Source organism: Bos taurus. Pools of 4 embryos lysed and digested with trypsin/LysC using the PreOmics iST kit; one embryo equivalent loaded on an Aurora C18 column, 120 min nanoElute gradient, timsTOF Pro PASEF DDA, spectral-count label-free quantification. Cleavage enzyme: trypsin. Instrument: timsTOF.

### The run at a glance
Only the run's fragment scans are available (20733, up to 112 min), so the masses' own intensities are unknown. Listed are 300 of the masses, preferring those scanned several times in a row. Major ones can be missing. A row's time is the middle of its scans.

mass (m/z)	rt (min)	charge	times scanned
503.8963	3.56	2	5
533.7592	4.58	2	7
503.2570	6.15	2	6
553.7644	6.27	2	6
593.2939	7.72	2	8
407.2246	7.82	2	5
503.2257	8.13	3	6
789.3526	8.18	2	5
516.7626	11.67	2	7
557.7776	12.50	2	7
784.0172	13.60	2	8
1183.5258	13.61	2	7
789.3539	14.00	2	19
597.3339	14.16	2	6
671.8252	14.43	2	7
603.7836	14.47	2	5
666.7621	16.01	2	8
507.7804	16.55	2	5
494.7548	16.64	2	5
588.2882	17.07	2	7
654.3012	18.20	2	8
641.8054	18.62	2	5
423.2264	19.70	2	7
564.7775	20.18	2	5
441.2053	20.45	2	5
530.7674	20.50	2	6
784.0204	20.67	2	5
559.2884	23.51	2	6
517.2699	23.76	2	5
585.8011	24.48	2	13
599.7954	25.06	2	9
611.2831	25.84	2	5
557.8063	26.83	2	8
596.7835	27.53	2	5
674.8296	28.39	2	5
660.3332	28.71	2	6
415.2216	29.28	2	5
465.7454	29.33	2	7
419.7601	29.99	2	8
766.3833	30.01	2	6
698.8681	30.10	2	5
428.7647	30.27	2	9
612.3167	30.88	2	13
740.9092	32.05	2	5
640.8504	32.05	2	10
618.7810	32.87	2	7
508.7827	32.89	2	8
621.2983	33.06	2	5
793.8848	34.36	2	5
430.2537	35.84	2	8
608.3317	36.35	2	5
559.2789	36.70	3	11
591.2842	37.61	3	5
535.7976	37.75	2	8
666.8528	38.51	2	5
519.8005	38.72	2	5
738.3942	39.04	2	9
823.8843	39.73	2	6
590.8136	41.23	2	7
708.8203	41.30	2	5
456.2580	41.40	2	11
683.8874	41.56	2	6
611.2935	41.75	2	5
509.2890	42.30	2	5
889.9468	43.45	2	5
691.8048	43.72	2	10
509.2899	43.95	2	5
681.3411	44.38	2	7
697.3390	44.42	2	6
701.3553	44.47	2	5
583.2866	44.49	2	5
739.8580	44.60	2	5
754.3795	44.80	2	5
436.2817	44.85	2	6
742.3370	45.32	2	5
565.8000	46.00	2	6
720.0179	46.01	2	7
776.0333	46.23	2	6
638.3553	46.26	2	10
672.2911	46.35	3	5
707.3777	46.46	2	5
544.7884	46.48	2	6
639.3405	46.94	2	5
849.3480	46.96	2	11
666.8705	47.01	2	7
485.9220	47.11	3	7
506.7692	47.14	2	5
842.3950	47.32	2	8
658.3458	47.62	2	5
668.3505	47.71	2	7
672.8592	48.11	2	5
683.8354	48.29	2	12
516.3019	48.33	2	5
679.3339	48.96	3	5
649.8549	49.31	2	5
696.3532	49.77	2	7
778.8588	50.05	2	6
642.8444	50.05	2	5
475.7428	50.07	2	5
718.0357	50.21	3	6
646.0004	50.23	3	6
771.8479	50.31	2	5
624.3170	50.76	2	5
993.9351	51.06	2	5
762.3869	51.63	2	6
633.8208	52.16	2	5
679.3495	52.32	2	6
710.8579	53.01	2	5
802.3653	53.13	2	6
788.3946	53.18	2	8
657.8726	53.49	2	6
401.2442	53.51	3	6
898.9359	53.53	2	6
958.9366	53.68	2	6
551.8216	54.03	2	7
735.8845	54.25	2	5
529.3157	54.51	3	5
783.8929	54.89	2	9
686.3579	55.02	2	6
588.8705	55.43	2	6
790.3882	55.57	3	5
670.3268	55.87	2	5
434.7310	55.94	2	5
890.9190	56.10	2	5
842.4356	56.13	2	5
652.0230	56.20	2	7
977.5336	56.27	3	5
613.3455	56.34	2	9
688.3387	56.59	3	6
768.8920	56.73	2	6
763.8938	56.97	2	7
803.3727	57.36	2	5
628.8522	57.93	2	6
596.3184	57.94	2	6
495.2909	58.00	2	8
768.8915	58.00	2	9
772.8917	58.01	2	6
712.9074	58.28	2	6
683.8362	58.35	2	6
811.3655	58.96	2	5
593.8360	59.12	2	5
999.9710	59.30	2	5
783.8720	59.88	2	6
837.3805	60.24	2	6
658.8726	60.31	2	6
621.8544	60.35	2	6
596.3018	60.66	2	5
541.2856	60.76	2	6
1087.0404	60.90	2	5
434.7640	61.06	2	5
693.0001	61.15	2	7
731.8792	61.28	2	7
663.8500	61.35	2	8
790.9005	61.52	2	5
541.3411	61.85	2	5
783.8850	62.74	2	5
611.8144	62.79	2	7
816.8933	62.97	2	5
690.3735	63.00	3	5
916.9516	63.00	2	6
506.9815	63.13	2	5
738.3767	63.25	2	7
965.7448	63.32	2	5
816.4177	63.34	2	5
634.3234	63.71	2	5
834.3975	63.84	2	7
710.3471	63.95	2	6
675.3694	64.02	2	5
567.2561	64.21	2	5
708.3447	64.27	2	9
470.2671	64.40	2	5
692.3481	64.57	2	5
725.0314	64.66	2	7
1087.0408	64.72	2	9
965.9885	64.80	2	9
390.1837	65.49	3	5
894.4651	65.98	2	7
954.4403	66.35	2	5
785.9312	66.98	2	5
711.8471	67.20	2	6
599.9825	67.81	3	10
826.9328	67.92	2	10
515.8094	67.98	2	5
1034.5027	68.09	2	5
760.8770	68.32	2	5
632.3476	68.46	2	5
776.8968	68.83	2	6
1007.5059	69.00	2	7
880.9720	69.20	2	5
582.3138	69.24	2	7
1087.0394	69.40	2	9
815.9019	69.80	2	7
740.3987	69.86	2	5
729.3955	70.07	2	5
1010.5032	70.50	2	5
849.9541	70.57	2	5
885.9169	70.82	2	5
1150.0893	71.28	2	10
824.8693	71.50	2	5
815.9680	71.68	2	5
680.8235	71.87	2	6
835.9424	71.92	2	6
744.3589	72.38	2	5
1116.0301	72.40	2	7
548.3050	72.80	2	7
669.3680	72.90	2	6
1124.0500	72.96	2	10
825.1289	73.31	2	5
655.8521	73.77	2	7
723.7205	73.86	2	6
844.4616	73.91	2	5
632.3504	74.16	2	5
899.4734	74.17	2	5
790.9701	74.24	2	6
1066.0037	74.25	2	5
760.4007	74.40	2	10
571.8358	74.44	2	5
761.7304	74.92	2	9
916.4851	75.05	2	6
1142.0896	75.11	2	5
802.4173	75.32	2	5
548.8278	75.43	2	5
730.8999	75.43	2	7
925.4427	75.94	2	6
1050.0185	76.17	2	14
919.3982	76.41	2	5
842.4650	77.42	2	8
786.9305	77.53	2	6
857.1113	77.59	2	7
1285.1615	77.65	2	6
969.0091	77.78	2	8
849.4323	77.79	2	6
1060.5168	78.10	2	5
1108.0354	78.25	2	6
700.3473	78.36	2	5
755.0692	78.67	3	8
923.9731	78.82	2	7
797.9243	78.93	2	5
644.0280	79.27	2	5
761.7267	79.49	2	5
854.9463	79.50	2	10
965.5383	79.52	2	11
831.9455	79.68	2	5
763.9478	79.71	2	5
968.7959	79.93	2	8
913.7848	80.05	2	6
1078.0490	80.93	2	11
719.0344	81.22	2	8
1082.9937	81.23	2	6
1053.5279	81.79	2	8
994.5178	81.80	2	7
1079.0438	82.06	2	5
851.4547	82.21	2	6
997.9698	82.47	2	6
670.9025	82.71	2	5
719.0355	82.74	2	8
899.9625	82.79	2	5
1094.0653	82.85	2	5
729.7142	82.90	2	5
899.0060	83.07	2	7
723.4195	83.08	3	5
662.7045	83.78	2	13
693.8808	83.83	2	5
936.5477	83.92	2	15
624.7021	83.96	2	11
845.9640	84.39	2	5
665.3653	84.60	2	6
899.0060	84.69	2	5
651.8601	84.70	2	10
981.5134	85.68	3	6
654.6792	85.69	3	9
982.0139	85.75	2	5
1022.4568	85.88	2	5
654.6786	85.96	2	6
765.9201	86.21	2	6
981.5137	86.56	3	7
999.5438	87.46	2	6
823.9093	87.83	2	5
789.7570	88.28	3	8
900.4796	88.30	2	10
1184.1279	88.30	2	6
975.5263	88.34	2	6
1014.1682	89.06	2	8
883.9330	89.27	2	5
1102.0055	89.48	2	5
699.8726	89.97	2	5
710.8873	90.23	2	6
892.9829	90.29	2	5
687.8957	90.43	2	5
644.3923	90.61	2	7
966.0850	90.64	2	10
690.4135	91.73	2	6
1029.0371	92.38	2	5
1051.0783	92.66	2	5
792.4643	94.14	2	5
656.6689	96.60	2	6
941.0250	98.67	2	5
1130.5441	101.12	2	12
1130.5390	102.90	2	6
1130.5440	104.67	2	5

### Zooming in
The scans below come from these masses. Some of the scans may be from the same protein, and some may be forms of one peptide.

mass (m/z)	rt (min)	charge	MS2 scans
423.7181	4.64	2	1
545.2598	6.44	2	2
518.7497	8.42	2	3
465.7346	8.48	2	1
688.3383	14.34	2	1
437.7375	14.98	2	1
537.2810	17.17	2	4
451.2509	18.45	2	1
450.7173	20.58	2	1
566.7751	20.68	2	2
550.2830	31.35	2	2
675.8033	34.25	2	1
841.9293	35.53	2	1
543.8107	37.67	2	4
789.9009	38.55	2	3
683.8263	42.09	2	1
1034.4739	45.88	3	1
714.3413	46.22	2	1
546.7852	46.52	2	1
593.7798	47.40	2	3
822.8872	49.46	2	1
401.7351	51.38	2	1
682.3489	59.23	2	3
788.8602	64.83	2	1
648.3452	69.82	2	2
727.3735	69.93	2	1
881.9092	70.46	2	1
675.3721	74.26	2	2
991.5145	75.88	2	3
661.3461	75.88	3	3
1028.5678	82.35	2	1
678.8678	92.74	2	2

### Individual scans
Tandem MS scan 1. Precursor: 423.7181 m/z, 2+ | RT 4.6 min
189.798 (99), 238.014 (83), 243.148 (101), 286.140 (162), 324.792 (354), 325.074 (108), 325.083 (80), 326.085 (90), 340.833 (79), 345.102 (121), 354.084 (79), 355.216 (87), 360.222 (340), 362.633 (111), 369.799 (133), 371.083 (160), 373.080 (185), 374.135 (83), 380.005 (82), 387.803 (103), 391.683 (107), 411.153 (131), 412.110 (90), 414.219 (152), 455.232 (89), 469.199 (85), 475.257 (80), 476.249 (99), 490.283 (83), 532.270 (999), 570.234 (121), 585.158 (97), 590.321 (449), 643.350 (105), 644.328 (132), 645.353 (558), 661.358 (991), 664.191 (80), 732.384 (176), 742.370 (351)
Sequence: NSLGDGGVK [high]
Peaks accounted for: 360.222 y4+, 532.270 y6+, 645.353 y7+, 732.384 y8+, 469.199 b5-H2O+, 286.140 LGD internal

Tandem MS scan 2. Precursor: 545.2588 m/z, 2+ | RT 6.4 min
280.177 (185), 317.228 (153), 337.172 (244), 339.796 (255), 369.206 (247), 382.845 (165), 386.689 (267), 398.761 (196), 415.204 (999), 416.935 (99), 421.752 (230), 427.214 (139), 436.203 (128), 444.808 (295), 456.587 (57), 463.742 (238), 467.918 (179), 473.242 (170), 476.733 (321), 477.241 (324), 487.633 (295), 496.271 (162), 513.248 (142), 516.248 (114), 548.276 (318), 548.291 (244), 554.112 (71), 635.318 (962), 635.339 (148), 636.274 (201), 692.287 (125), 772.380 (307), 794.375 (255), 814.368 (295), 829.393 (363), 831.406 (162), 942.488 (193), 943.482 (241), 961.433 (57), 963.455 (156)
Sequence: M[Oxidation]LGHSAC[Carbamidomethyl]GLK [high]
Peaks accounted for: 477.241 y4+, 548.291 y5+, 635.318 y6+, 772.380 y7+, 386.689 y7++, 829.393 y8+, 415.204 y8++, 942.488 y9+

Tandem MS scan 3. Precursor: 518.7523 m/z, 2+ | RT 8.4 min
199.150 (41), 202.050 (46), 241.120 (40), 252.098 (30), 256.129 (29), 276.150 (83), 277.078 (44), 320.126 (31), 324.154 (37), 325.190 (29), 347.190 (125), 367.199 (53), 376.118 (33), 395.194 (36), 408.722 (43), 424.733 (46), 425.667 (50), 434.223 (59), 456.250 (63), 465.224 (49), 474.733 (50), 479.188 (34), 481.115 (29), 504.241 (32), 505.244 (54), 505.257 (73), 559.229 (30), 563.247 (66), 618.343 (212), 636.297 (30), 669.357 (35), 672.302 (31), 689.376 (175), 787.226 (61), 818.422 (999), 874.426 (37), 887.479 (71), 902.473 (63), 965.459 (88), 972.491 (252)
Sequence: AM[Oxidation]EALASAEK [high]
Peaks accounted for: 347.190 y3+, 434.223 y4+, 505.257 y5+, 618.343 y6+, 689.376 y7+, 818.422 y8+, 965.459 y9+, 672.302 b7-H2O+, 320.126 a3+

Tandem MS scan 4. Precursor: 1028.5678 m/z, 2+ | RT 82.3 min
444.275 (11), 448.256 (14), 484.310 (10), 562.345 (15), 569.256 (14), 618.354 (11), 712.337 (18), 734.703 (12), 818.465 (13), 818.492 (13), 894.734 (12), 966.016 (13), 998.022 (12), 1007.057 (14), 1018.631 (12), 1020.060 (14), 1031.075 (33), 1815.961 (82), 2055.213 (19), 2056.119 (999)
Sequence: KLPGDVTEGEVISLGLPFGK [low]
Peaks accounted for: 448.256 y4+, 618.354 y6+, 818.465 y8+, 1020.060 parent-NH3++

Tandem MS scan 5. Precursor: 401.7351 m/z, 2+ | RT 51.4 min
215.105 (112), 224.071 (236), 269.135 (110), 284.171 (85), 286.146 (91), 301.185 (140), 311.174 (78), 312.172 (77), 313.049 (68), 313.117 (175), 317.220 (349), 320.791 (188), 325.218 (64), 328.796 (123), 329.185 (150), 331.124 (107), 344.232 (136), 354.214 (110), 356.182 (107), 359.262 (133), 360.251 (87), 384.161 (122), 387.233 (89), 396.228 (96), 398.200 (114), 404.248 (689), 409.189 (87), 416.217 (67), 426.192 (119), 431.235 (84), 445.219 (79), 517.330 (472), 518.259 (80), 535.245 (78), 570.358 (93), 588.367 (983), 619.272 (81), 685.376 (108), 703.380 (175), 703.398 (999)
Sequence: VDALEKK [fairly high]
Peaks accounted for: 404.248 y3+, 517.330 y4+, 588.367 y5+, 703.398 y6+, 215.105 b2+, 570.358 y5-H2O+, 685.376 y6-H2O+

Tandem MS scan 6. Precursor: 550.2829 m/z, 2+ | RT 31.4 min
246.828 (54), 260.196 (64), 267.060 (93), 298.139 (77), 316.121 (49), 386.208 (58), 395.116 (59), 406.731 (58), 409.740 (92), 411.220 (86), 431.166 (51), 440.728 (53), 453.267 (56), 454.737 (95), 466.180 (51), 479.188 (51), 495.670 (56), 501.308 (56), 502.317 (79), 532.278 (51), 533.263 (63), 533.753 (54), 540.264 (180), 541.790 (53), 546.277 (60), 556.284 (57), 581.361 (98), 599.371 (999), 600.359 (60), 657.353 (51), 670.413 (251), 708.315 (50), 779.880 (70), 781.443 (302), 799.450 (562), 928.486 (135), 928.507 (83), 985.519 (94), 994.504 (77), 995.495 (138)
Sequence: NGEEAPELLK [high]
Peaks accounted for: 260.196 y2+, 502.317 y4+, 599.371 y5+, 670.413 y6+, 799.450 y7+, 928.507 y8+, 985.519 y9+, 581.361 y5-H2O+, 781.443 y7-H2O+, 298.139 EAP internal, 411.220 APEL internal, 453.267 PELL internal

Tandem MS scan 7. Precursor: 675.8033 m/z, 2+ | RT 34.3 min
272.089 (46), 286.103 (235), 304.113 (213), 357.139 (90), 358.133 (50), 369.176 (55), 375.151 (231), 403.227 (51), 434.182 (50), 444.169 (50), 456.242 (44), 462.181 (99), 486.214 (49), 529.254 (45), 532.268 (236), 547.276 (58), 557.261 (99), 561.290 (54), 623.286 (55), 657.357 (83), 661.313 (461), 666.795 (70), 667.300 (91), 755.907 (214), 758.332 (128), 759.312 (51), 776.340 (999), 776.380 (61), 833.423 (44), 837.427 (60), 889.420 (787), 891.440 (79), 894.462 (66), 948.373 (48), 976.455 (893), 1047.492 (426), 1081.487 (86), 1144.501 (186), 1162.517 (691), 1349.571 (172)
Sequence: STDASLDEELDR [high]
Peaks accounted for: 403.227 y3+, 532.268 y4+, 661.313 y5+, 776.340 y6+, 889.420 y7+, 976.455 y8+, 1047.492 y9+, 1162.517 y10+, 304.113 b3+, 375.151 b4+, 462.181 b5+, 948.373 b9+, 758.332 y6-H2O+, 759.312 y6-NH3+, 1144.501 y10-H2O+, 623.286 y11-H2O++, 286.103 b3-H2O+, 357.139 b4-H2O+, 444.169 b5-H2O+, 666.795 parent-H2O++, 667.300 parent-H2O++ isotope

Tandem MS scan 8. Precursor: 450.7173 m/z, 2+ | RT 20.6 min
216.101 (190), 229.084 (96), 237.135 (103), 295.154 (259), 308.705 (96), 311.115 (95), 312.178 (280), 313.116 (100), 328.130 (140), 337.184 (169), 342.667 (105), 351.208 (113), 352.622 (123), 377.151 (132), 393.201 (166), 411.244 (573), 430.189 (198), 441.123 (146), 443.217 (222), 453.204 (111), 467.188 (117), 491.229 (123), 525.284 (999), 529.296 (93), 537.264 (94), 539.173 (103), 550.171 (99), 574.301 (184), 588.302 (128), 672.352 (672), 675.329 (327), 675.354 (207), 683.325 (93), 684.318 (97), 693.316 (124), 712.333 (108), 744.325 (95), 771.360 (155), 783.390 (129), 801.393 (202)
Sequence: [Acetyl]-GEFNVHR [high]
Peaks accounted for: 312.178 y2+, 411.244 y3+, 525.284 y4+, 672.352 y5+, 801.393 y6+, 229.084 b2+, 295.154 y2-NH3+, 783.390 y6-H2O+, 237.135 VH internal

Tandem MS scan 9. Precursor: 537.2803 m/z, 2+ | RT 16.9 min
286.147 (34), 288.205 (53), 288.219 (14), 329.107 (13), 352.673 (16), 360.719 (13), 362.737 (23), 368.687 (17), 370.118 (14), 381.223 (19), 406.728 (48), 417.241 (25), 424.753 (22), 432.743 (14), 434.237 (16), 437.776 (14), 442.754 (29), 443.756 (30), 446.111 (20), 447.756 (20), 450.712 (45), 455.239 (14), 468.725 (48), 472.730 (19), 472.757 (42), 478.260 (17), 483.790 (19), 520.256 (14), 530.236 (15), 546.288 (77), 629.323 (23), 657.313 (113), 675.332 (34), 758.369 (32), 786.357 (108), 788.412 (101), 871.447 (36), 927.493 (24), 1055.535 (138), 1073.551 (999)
Sequence: ERELEEIR [low] / ERLEEELR [low]
Peaks accounted for (top candidate): 288.205 y2+, 417.241 y3+, 546.288 y4+, 788.412 y6+, 472.757 y7++, 286.147 b2+, 657.313 b5+, 786.357 b6+, 927.493 y7-NH3+, 629.323 a5+, 1073.551 parent+

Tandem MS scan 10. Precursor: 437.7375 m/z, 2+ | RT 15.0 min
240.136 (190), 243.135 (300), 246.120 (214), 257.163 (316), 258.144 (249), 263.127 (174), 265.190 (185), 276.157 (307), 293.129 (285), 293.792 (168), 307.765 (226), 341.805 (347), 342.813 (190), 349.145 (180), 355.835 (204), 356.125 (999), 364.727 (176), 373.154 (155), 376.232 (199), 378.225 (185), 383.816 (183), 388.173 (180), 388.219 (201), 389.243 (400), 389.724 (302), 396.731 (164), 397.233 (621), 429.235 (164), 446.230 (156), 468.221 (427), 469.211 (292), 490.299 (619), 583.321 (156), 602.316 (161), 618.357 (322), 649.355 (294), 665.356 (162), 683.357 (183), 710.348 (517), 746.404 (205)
Sequence: QPM[Oxidation]ILEK [high]
Peaks accounted for: 276.157 y2+, 389.243 y3+, 649.355 y5+, 746.404 y6+, 373.154 b3+, 258.144 y2-H2O+, 356.125 b3-NH3+, 468.221 b4-H2O+, 469.211 b4-NH3+, 710.348 b6-H2O+

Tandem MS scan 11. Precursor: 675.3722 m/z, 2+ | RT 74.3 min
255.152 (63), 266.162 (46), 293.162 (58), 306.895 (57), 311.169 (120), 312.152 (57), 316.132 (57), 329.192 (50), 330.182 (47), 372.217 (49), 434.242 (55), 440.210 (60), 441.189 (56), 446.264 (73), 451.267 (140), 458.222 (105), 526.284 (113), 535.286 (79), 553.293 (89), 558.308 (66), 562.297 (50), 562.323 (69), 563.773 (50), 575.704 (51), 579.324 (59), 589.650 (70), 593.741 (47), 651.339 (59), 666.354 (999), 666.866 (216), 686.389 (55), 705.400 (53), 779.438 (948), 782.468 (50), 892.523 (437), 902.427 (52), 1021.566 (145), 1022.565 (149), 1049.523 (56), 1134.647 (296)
Sequence: QSLEIISQYLR [high]
Peaks accounted for: 451.267 y3+, 579.324 y4+, 666.354 y5+, 779.438 y6+, 892.523 y7+, 1021.566 y8+, 1134.647 y9+, 458.222 b4+, 434.242 y3-NH3+, 562.297 y4-NH3+, 311.169 b3-H2O+, 312.152 b3-NH3+, 440.210 b4-H2O+, 553.293 b5-H2O+, 666.866 parent-NH3++, 1022.565 y8+ isotope

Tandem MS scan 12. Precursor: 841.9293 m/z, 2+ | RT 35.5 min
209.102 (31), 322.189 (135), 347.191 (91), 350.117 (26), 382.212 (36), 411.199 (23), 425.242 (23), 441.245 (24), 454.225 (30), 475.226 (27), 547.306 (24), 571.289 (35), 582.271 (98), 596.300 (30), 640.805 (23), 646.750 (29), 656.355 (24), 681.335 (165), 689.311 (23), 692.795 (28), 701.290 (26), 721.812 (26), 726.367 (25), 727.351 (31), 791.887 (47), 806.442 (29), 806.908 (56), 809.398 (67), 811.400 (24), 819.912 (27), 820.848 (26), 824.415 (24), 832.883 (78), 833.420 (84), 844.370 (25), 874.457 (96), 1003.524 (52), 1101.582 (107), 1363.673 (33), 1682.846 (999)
Sequence: AHLMEVQVNGGTVAEK [fairly high]
Peaks accounted for: 347.191 y3+, 547.306 y5+, 874.457 y9+, 1101.582 y11+, 209.102 b2+, 322.189 b3+, 582.271 b5+, 681.335 b6+, 809.398 b7+, 833.420 parent-NH3++, 1682.846 parent+, 441.245 VQVN internal

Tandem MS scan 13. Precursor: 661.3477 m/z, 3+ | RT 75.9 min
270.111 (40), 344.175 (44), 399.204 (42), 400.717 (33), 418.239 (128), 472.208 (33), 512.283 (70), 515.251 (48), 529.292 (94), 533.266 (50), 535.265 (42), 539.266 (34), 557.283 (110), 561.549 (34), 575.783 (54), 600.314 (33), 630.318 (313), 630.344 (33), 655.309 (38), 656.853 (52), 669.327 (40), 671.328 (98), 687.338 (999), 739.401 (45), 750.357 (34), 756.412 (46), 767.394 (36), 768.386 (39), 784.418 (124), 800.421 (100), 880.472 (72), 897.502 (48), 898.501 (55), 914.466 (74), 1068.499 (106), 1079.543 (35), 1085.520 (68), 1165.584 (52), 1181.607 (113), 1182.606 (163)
Sequence: SLENLNLLGNNLGPDGVSR [high]
Peaks accounted for: 418.239 y4+, 533.266 y5+, 630.318 y6+, 687.338 y7+, 344.175 y7++, 800.421 y8+, 400.717 y8++, 914.466 y9+, 1085.520 y11+, 671.328 b6+, 784.418 b7+, 897.502 b8+, 1182.606 b11+, 515.251 y5-H2O+, 669.327 y7-H2O+, 1068.499 y11-NH3+, 767.394 b7-NH3+, 880.472 b8-NH3+, 1165.584 b11-NH3+, 898.501 b8+ isotope

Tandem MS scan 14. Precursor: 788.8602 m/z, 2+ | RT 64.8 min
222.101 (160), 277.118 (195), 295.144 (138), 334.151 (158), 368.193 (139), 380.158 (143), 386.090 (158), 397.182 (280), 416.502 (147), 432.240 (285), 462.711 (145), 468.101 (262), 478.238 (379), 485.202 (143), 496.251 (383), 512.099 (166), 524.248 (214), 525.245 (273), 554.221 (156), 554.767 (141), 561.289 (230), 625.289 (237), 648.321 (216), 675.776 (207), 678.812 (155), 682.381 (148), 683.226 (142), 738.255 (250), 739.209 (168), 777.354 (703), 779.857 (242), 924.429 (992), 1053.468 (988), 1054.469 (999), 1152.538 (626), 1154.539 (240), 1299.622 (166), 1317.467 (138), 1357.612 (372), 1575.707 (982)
Sequence: GYGFVEFESEDVAK [high]
Peaks accounted for: 432.240 y4+, 561.289 y5+, 648.321 y6+, 777.354 y7+, 924.429 y8+, 462.711 y8++, 1053.468 y9+, 1152.538 y10+, 1299.622 y11+, 678.812 y12++, 524.248 b5+, 496.251 a5+, 779.857 parent-H2O++, 277.118 EF internal, 1054.469 y9+ isotope

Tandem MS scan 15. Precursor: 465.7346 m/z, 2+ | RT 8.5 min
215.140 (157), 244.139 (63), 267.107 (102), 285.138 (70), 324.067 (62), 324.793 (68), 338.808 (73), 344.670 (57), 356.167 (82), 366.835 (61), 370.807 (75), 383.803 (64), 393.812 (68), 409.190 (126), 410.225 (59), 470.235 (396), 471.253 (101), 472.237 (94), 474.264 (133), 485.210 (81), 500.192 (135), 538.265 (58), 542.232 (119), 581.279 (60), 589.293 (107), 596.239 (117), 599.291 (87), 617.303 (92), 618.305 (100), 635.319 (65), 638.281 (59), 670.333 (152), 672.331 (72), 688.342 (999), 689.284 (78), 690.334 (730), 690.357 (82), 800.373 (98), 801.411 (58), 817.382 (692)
Sequence: LEAFHEGK [high]
Peaks accounted for: 470.235 y4+, 617.303 y5+, 688.342 y6+, 344.670 y6++, 817.382 y7+, 409.190 y7++, 599.291 y5-H2O+, 670.333 y6-H2O+, 215.140 a2+, 267.107 HE internal, 485.210 EAFH internal

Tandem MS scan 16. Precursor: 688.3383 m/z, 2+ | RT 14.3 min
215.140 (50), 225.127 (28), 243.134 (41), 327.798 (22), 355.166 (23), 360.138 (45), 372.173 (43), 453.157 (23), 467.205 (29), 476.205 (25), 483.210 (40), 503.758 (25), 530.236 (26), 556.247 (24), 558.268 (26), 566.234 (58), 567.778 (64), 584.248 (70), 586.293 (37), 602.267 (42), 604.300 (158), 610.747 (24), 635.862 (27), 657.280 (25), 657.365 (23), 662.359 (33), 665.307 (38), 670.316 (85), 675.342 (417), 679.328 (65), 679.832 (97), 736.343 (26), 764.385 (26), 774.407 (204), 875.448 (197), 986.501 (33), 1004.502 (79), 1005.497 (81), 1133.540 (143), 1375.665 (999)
Sequence: ELEETVAGERDK [high]
Peaks accounted for: 604.300 y5+, 675.342 y6+, 774.407 y7+, 875.448 y8+, 1004.502 y9+, 1133.540 y10+, 243.134 b2+, 372.173 b3+, 602.267 b5+, 586.293 y5-H2O+, 986.501 y9-H2O+, 558.268 y10-H2O++, 225.127 b2-H2O+, 483.210 b4-H2O+, 584.248 b5-H2O+, 215.140 a2+, 679.328 parent-H2O++, 679.832 parent-NH3++, 1375.665 parent+, 360.138 EET internal, 1005.497 y9+ isotope

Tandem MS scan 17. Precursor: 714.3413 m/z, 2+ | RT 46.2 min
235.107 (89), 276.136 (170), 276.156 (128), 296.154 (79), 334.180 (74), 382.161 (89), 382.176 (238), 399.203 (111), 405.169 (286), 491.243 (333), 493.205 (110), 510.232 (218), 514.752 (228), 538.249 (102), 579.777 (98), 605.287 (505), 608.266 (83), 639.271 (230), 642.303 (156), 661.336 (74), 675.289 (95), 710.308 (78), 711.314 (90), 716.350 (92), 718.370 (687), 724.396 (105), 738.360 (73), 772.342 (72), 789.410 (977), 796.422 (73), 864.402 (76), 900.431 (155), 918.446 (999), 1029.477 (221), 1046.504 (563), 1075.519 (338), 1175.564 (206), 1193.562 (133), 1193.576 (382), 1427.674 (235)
Sequence: YAFQEALNSAGEK [high]
Peaks accounted for: 276.156 y2+, 491.243 y5+, 605.287 y6+, 718.370 y7+, 789.410 y8+, 918.446 y9+, 1046.504 y10+, 1193.576 y11+, 235.107 b2+, 382.176 b3+, 510.232 b4+, 639.271 b5+, 710.308 b6+, 900.431 y9-H2O+, 1029.477 y10-NH3+, 514.752 y10-H2O++, 1175.564 y11-H2O+, 493.205 b4-NH3+, 1427.674 parent+

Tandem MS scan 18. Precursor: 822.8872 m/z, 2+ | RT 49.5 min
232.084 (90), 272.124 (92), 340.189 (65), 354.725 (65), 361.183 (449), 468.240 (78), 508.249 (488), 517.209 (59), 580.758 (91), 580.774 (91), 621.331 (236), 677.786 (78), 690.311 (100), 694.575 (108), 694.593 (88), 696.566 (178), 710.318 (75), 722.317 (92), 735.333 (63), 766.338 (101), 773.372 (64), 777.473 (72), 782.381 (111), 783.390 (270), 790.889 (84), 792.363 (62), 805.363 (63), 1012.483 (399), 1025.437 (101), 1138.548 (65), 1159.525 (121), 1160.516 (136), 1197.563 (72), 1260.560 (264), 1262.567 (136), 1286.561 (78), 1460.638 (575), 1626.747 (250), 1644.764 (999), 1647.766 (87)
Sequence: IAAETM[Oxidation]NNYLFGER [high]
Peaks accounted for: 361.183 y3+, 508.249 y4+, 621.331 y5+, 1012.483 y8+, 1159.525 y9+, 1260.560 y10+, 1460.638 y12+, 766.338 y13++, 722.317 y12-NH3++, 468.240 b5-H2O+, 790.889 parent-CH4SO++, 1644.764 parent+, 272.124 AAE internal

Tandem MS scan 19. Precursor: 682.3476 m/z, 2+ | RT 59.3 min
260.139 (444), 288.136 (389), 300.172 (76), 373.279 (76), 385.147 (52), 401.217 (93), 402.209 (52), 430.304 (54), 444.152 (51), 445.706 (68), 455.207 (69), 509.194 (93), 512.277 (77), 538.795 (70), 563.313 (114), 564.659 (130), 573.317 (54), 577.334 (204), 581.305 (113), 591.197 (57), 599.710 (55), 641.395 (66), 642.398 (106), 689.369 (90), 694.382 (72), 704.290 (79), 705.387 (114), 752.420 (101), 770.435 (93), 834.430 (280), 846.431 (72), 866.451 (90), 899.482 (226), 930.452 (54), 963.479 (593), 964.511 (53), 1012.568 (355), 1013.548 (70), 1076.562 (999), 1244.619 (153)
Sequence: TWLEEQGM[Oxidation]ILK [high]
Peaks accounted for: 373.279 y3+, 577.334 y5+, 705.387 y6+, 834.430 y7+, 963.479 y8+, 1076.562 y9+, 288.136 b2+, 401.217 b3+, 641.395 y6-CH4SO+, 770.435 y7-CH4SO+, 899.482 y8-CH4SO+, 1012.568 y9-CH4SO+, 1244.619 y10-H2O+, 260.139 a2+

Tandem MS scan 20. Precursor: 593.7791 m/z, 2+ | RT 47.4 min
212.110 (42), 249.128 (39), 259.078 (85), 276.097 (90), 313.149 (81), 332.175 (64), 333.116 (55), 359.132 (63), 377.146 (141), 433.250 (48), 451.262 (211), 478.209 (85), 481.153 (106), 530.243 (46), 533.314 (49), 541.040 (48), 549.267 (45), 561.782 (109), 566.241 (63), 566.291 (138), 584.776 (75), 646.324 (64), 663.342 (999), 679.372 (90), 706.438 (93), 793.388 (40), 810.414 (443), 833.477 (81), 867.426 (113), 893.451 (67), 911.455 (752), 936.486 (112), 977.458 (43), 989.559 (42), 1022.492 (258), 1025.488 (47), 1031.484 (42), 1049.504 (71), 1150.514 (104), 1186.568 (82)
Sequence: M[Oxidation]QTFPDLYR [high]
Peaks accounted for: 451.262 y3+, 566.291 y4+, 663.342 y5+, 332.175 y5++, 810.414 y6+, 911.455 y7+, 276.097 b2+, 377.146 b3+, 433.250 y3-H2O+, 549.267 y4-NH3+, 793.388 y6-NH3+, 893.451 y7-H2O+, 1022.492 y8-NH3+, 313.149 b3-CH4SO+, 359.132 b3-H2O+, 561.782 parent-CH4SO++, 584.776 parent-H2O++

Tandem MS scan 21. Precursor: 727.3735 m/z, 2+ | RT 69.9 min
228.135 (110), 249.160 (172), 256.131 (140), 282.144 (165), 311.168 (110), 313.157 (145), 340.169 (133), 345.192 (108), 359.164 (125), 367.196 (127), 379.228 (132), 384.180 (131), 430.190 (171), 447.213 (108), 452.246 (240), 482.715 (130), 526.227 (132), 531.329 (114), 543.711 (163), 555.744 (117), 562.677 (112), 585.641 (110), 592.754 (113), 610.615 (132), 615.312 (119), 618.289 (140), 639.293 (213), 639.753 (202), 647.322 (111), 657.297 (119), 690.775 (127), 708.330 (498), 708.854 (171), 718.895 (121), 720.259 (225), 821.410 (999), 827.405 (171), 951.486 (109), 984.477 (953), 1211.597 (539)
Sequence: ELGGLYINFNADK [fairly high]
Peaks accounted for: 447.213 y4+, 708.330 y6+, 821.410 y7+, 984.477 y8+, 1211.597 y11+, 430.190 y4-NH3+, 282.144 b3-H2O+, 452.246 b5-H2O+, 615.312 b6-H2O+, 228.135 IN internal

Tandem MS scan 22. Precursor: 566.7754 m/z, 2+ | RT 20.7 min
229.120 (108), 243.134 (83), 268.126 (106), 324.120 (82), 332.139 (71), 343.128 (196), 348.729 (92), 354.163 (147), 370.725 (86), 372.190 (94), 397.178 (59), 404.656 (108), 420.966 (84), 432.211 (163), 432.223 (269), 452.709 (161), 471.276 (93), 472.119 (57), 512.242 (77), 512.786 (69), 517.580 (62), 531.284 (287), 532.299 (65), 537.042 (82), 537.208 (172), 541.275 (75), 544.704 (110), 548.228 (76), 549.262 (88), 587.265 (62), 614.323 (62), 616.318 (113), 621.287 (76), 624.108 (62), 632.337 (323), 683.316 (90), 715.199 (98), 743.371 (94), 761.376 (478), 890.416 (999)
Relative to scan 16, the neutral mass is about 243.13 Da lighter. Shared peaks include scan 16's b2+. Moved by the same mass: scan 16's y6+ to 432.223 (y4+ here), y7+ to 531.284 (y5+ here), y8+ to 632.337 (y6+ here), y9+ to 761.376 (y7+ here), y10+ to 890.416 (y8+ here).
Sequence: ELEETVAGER [high]
Peaks accounted for: 432.223 y4+, 531.284 y5+, 632.337 y6+, 761.376 y7+, 890.416 y8+, 243.134 b2+, 614.323 y6-H2O+, 743.371 y7-H2O+, 372.190 y7-H2O++, 354.163 b3-H2O+, 683.316 b6-H2O+

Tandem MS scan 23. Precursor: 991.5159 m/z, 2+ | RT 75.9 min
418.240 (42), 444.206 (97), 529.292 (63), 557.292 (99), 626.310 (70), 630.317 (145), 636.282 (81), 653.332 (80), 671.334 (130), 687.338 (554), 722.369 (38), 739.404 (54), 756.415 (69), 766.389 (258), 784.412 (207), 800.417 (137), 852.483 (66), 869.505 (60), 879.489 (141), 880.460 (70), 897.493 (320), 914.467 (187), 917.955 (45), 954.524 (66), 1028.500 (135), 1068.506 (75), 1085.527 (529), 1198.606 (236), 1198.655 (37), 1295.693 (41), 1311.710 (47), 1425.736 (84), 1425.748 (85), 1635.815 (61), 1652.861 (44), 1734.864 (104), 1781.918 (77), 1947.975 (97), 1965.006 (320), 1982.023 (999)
Same neutral mass as scan 13, at another charge and at about the same time. Shared peaks include that scan's b7+, b8+, y4+, y6+, y7+, y8+, y9+ and y11+.
Sequence: SLENLNLLGNNLGPDGVSR [high]
Peaks accounted for: 418.240 y4+, 630.317 y6+, 687.338 y7+, 800.417 y8+, 914.467 y9+, 1028.500 y10+, 1085.527 y11+, 1198.606 y12+, 1311.710 y13+, 1425.748 y14+, 1652.861 y16+, 1781.918 y17+, 444.206 b4+, 557.292 b5+, 671.334 b6+, 784.412 b7+, 897.493 b8+, 954.524 b9+, 1295.693 b12+, 1068.506 y11-NH3+, 1635.815 y16-NH3+, 653.332 b6-H2O+, 879.489 b8-H2O+, 880.460 b8-NH3+, 529.292 a5+, 869.505 a8+, 1982.023 parent+

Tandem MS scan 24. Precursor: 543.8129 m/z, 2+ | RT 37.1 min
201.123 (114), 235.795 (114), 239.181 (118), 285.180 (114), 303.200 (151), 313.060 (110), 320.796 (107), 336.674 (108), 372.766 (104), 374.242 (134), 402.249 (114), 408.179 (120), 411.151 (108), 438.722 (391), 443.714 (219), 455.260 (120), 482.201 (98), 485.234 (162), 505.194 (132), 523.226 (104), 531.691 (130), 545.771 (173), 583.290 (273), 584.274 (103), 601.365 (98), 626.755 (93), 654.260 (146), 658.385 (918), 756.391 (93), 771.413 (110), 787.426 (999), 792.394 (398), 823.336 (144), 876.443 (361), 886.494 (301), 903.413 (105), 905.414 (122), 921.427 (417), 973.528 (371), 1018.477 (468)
Sequence: LSVEGNIAVGK [high]
Peaks accounted for: 303.200 y3+, 374.242 y4+, 601.365 y6+, 658.385 y7+, 787.426 y8+, 886.494 y9+, 973.528 y10+, 201.123 b2+

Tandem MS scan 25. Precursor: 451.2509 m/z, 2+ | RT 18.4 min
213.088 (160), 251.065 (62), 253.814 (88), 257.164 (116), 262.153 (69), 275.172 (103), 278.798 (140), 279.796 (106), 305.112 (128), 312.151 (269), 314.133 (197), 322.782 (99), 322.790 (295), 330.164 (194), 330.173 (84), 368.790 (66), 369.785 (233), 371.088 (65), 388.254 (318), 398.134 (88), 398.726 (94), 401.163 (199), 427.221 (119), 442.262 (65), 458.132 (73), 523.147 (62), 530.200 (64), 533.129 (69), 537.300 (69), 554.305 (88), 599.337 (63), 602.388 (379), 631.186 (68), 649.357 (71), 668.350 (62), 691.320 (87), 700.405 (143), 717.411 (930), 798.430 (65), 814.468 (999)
Sequence: SPDTILQK [high]
Peaks accounted for: 275.172 y2+, 388.254 y3+, 602.388 y5+, 717.411 y6+, 814.468 y7+, 401.163 b4+, 398.726 y7-H2O++, 213.088 PD internal, 314.133 PDT internal, 330.164 DTI internal, 427.221 PDTI internal

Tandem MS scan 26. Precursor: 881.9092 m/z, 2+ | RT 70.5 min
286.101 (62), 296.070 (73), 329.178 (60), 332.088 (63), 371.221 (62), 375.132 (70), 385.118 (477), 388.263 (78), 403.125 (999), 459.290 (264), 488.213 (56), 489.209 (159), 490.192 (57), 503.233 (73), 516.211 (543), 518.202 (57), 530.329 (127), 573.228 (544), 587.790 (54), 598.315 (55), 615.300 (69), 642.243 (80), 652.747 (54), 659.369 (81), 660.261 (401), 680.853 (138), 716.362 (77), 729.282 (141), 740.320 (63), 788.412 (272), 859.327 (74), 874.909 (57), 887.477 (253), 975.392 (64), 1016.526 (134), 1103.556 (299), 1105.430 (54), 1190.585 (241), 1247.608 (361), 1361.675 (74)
Sequence: C[Pyro-carbamidomethyl]TSALGSSEVEEAAQLK [medium]
Peaks accounted for: 459.290 y4+, 530.329 y5+, 659.369 y6+, 788.412 y7+, 887.477 y8+, 1016.526 y9+, 1103.556 y10+, 1190.585 y11+, 1247.608 y12+, 680.853 y13++, 716.362 y14++, 332.088 b3+, 403.125 b4+, 516.211 b5+, 573.228 b6+, 660.261 b7+, 975.392 b10+, 615.300 y12-H2O++, 385.118 b4-H2O+, 642.243 b7-H2O+, 729.282 b8-H2O+, 375.132 a4+, 488.213 a5+, 329.178 SALG internal

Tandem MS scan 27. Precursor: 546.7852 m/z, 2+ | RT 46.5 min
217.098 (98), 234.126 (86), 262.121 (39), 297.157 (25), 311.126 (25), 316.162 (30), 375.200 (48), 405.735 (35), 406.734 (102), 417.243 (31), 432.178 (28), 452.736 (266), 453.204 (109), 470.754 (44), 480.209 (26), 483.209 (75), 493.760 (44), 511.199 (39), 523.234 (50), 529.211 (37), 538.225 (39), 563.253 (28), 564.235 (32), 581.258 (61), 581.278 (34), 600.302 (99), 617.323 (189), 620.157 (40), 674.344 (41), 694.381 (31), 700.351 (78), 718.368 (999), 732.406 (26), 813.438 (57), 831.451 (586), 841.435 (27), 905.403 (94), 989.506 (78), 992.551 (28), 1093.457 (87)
Sequence: NFITAEELR [high]
Peaks accounted for: 417.243 y3+, 617.323 y5+, 718.368 y6+, 831.451 y7+, 375.200 b3+, 600.302 y5-NH3+, 813.438 y7-H2O+, 234.126 a2+

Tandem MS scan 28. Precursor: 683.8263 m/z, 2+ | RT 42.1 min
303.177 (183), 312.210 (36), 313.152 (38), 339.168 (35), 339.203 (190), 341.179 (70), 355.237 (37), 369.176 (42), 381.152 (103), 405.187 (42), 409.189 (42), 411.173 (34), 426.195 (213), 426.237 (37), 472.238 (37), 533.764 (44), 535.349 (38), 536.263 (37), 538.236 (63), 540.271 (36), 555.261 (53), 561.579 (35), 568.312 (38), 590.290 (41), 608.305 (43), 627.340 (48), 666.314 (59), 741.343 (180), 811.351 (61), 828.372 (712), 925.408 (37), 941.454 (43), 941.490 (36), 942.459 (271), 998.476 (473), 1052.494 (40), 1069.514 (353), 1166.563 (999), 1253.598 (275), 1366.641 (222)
Sequence: [Acetyl]-ASPAGISWHDGAR [high]
Peaks accounted for: 303.177 y3+, 555.261 y5+, 741.343 y6+, 828.372 y7+, 941.454 y8+, 998.476 y9+, 1069.514 y10+, 1166.563 y11+, 1253.598 y12+, 369.176 b4+, 426.195 b5+, 538.236 y5-NH3+, 811.351 y7-NH3+, 1052.494 y10-NH3+, 608.305 b7-H2O+, 341.179 a4+, 1366.641 parent+, 313.152 SPAG internal, 339.203 PAGI internal, 381.152 HDGA internal, 411.173 SWH internal

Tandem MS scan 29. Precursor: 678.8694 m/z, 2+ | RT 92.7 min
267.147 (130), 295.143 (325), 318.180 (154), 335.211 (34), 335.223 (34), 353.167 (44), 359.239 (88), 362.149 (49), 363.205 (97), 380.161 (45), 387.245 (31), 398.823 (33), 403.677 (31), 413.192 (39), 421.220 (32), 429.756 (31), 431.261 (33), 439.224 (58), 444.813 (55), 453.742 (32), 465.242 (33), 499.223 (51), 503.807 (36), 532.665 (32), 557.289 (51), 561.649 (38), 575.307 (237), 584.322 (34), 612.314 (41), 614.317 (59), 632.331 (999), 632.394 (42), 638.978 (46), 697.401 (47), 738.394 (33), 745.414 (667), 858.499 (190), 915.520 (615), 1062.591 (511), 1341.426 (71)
Sequence: FFFGLLGTDLAR [high]
Peaks accounted for: 359.239 y3+, 575.307 y5+, 632.331 y6+, 745.414 y7+, 858.499 y8+, 429.756 y8++, 915.520 y9+, 1062.591 y10+, 295.143 b2+, 499.223 b4+, 612.314 b5+, 614.317 y6-H2O+, 267.147 a2+, 584.322 a5+, 318.180 FGL internal, 431.261 FGLL internal

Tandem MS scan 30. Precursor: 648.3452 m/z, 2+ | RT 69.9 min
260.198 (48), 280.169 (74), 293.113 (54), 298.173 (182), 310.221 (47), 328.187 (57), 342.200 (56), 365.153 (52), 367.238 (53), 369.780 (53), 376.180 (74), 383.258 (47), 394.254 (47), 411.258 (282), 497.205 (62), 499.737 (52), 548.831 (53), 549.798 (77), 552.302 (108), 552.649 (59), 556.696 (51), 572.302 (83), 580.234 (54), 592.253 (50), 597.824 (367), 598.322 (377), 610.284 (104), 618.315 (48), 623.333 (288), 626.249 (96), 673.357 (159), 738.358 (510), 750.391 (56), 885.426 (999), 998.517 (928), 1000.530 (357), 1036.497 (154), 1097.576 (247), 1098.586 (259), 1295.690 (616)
Sequence: TPVLFDAYEIK [high]
Peaks accounted for: 260.198 y2+, 552.302 y4+, 623.333 y5+, 738.358 y6+, 885.426 y7+, 998.517 y8+, 1097.576 y9+, 597.824 y10++, 298.173 b3+, 411.258 b4+, 673.357 b6+, 1036.497 b9+, 280.169 b3-H2O+, 1295.690 parent+, 293.113 YE internal, 497.205 FDAY internal, 572.302 PVLFD internal, 598.322 y10++ isotope, 1098.586 y9+ isotope

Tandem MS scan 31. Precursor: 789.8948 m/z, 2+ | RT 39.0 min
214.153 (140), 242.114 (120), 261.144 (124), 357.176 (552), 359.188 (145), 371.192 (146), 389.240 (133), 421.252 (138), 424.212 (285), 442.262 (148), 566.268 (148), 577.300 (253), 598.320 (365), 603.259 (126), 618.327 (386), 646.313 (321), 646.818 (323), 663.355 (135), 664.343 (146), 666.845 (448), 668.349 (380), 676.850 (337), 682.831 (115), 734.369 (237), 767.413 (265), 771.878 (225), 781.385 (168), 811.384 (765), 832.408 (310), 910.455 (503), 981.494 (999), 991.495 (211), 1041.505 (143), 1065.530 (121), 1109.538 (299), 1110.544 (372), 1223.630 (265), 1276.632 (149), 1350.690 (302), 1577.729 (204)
Sequence: VEQLQAVM[Oxidation]SSTLEK [fairly high]
Peaks accounted for: 389.240 y3+, 664.343 y6+, 811.384 y7+, 910.455 y8+, 981.494 y9+, 1109.538 y10+, 1350.690 y12+, 357.176 b3+, 598.320 b5+, 666.845 y12-H2O++, 781.385 parent-NH3++, 371.192 EQL internal, 1110.544 y10+ isotope

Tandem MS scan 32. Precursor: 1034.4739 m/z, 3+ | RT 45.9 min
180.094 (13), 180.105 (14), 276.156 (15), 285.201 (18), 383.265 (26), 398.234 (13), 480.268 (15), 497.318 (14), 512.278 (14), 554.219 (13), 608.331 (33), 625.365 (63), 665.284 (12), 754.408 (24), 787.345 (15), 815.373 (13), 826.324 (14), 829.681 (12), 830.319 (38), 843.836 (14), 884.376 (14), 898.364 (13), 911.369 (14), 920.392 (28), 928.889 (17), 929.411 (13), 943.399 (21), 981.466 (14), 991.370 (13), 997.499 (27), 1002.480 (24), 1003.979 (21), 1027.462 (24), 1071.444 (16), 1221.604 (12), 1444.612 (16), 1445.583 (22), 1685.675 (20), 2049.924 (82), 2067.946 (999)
Sequence: unassigned
Several fragments fit a peptide of similar m/z: VLAVNQENEQLM[Oxidation]EDYEK/2 at m/z 1034.48, with 276.156 y2+, 383.265 b4+, 625.365 b6+, 754.408 b7+, 830.319 y6+, 997.499 b9+

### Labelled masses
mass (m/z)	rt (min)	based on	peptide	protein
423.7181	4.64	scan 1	NSLGDGGVK	NLRP13
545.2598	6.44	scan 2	M[Oxidation]LGHSAC[Carbamidomethyl]GLK	NLRP13
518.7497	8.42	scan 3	AM[Oxidation]EALASAEK	RRBP1
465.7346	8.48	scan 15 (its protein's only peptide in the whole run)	LEAFHEGK	SAFB2 (rests on one peptide)
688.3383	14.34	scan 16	ELEETVAGERDK	LMNB2
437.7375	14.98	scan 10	QPM[Oxidation]ILEK	TUFM
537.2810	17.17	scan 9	ERELEEIR (only a guess)	-
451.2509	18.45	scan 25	SPDTILQK	EIF2S2
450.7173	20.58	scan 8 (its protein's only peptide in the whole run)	[Acetyl]-GEFNVHR	UTP4 (rests on one peptide)
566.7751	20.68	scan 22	ELEETVAGER	LMNB2
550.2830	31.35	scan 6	NGEEAPELLK	SLC34A2
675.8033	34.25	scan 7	STDASLDEELDR	STOML2
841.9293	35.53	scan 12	AHLMEVQVNGGTVAEK	RPL3
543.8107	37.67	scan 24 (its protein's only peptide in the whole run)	LSVEGNIAVGK	DGUOK (rests on one peptide)
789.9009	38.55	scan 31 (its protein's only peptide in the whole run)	VEQLQAVM[Oxidation]SSTLEK	WDR18 (rests on one peptide)
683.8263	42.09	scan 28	[Acetyl]-ASPAGISWHDGAR	NLRP13
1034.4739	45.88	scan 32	unknown	-
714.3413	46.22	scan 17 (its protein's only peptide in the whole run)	YAFQEALNSAGEK	TXN (rests on one peptide)
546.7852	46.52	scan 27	NFITAEELR	ACTN4
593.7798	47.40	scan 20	M[Oxidation]QTFPDLYR	SLC25A15
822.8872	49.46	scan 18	IAAETM[Oxidation]NNYLFGER	NIFK
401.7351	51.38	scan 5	VDALEKK	GLCE
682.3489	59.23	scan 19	TWLEEQGM[Oxidation]ILK	LIG1
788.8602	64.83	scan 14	GYGFVEFESEDVAK	NIFK
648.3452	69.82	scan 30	TPVLFDAYEIK	ANXA11
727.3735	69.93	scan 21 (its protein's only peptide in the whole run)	ELGGLYINFNADK	DNTTIP2 (rests on one peptide)
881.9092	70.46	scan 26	C[Pyro-carbamidomethyl]TSALGSSEVEEAAQLK (uncertain)	RRBP1, if the peptide is right
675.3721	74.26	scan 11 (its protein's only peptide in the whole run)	QSLEIISQYLR	MCL1 (rests on one peptide)
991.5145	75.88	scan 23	SLENLNLLGNNLGPDGVSR	NLRP13
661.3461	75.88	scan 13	SLENLNLLGNNLGPDGVSR	NLRP13
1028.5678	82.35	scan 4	KLPGDVTEGEVISLGLPFGK (uncertain)	PTBP1, if the peptide is right
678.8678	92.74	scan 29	FFFGLLGTDLAR	NLRP13

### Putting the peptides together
- Scans 1, 2, 13, 23, 28 and 29: 5 peptides of NLR family pyrin domain containing 13 (NLRP13, G3MYV6). These scans cover residues 2-14, 531-542, 752-761, 910-918 and 1015-1033 of its 1089 residues.
- Scans 14 and 18: 2 peptides of MKI67 FHA domain-interacting nucleolar phosphoprotein (NIFK, Q3SZM1). These scans cover residues 87-114 of its 296 residues.
- Scans 16 and 22: 2 peptides of Lamin-B2 (LMNB2, F1MJI7). These scans cover residues 341-352 of its 628 residues.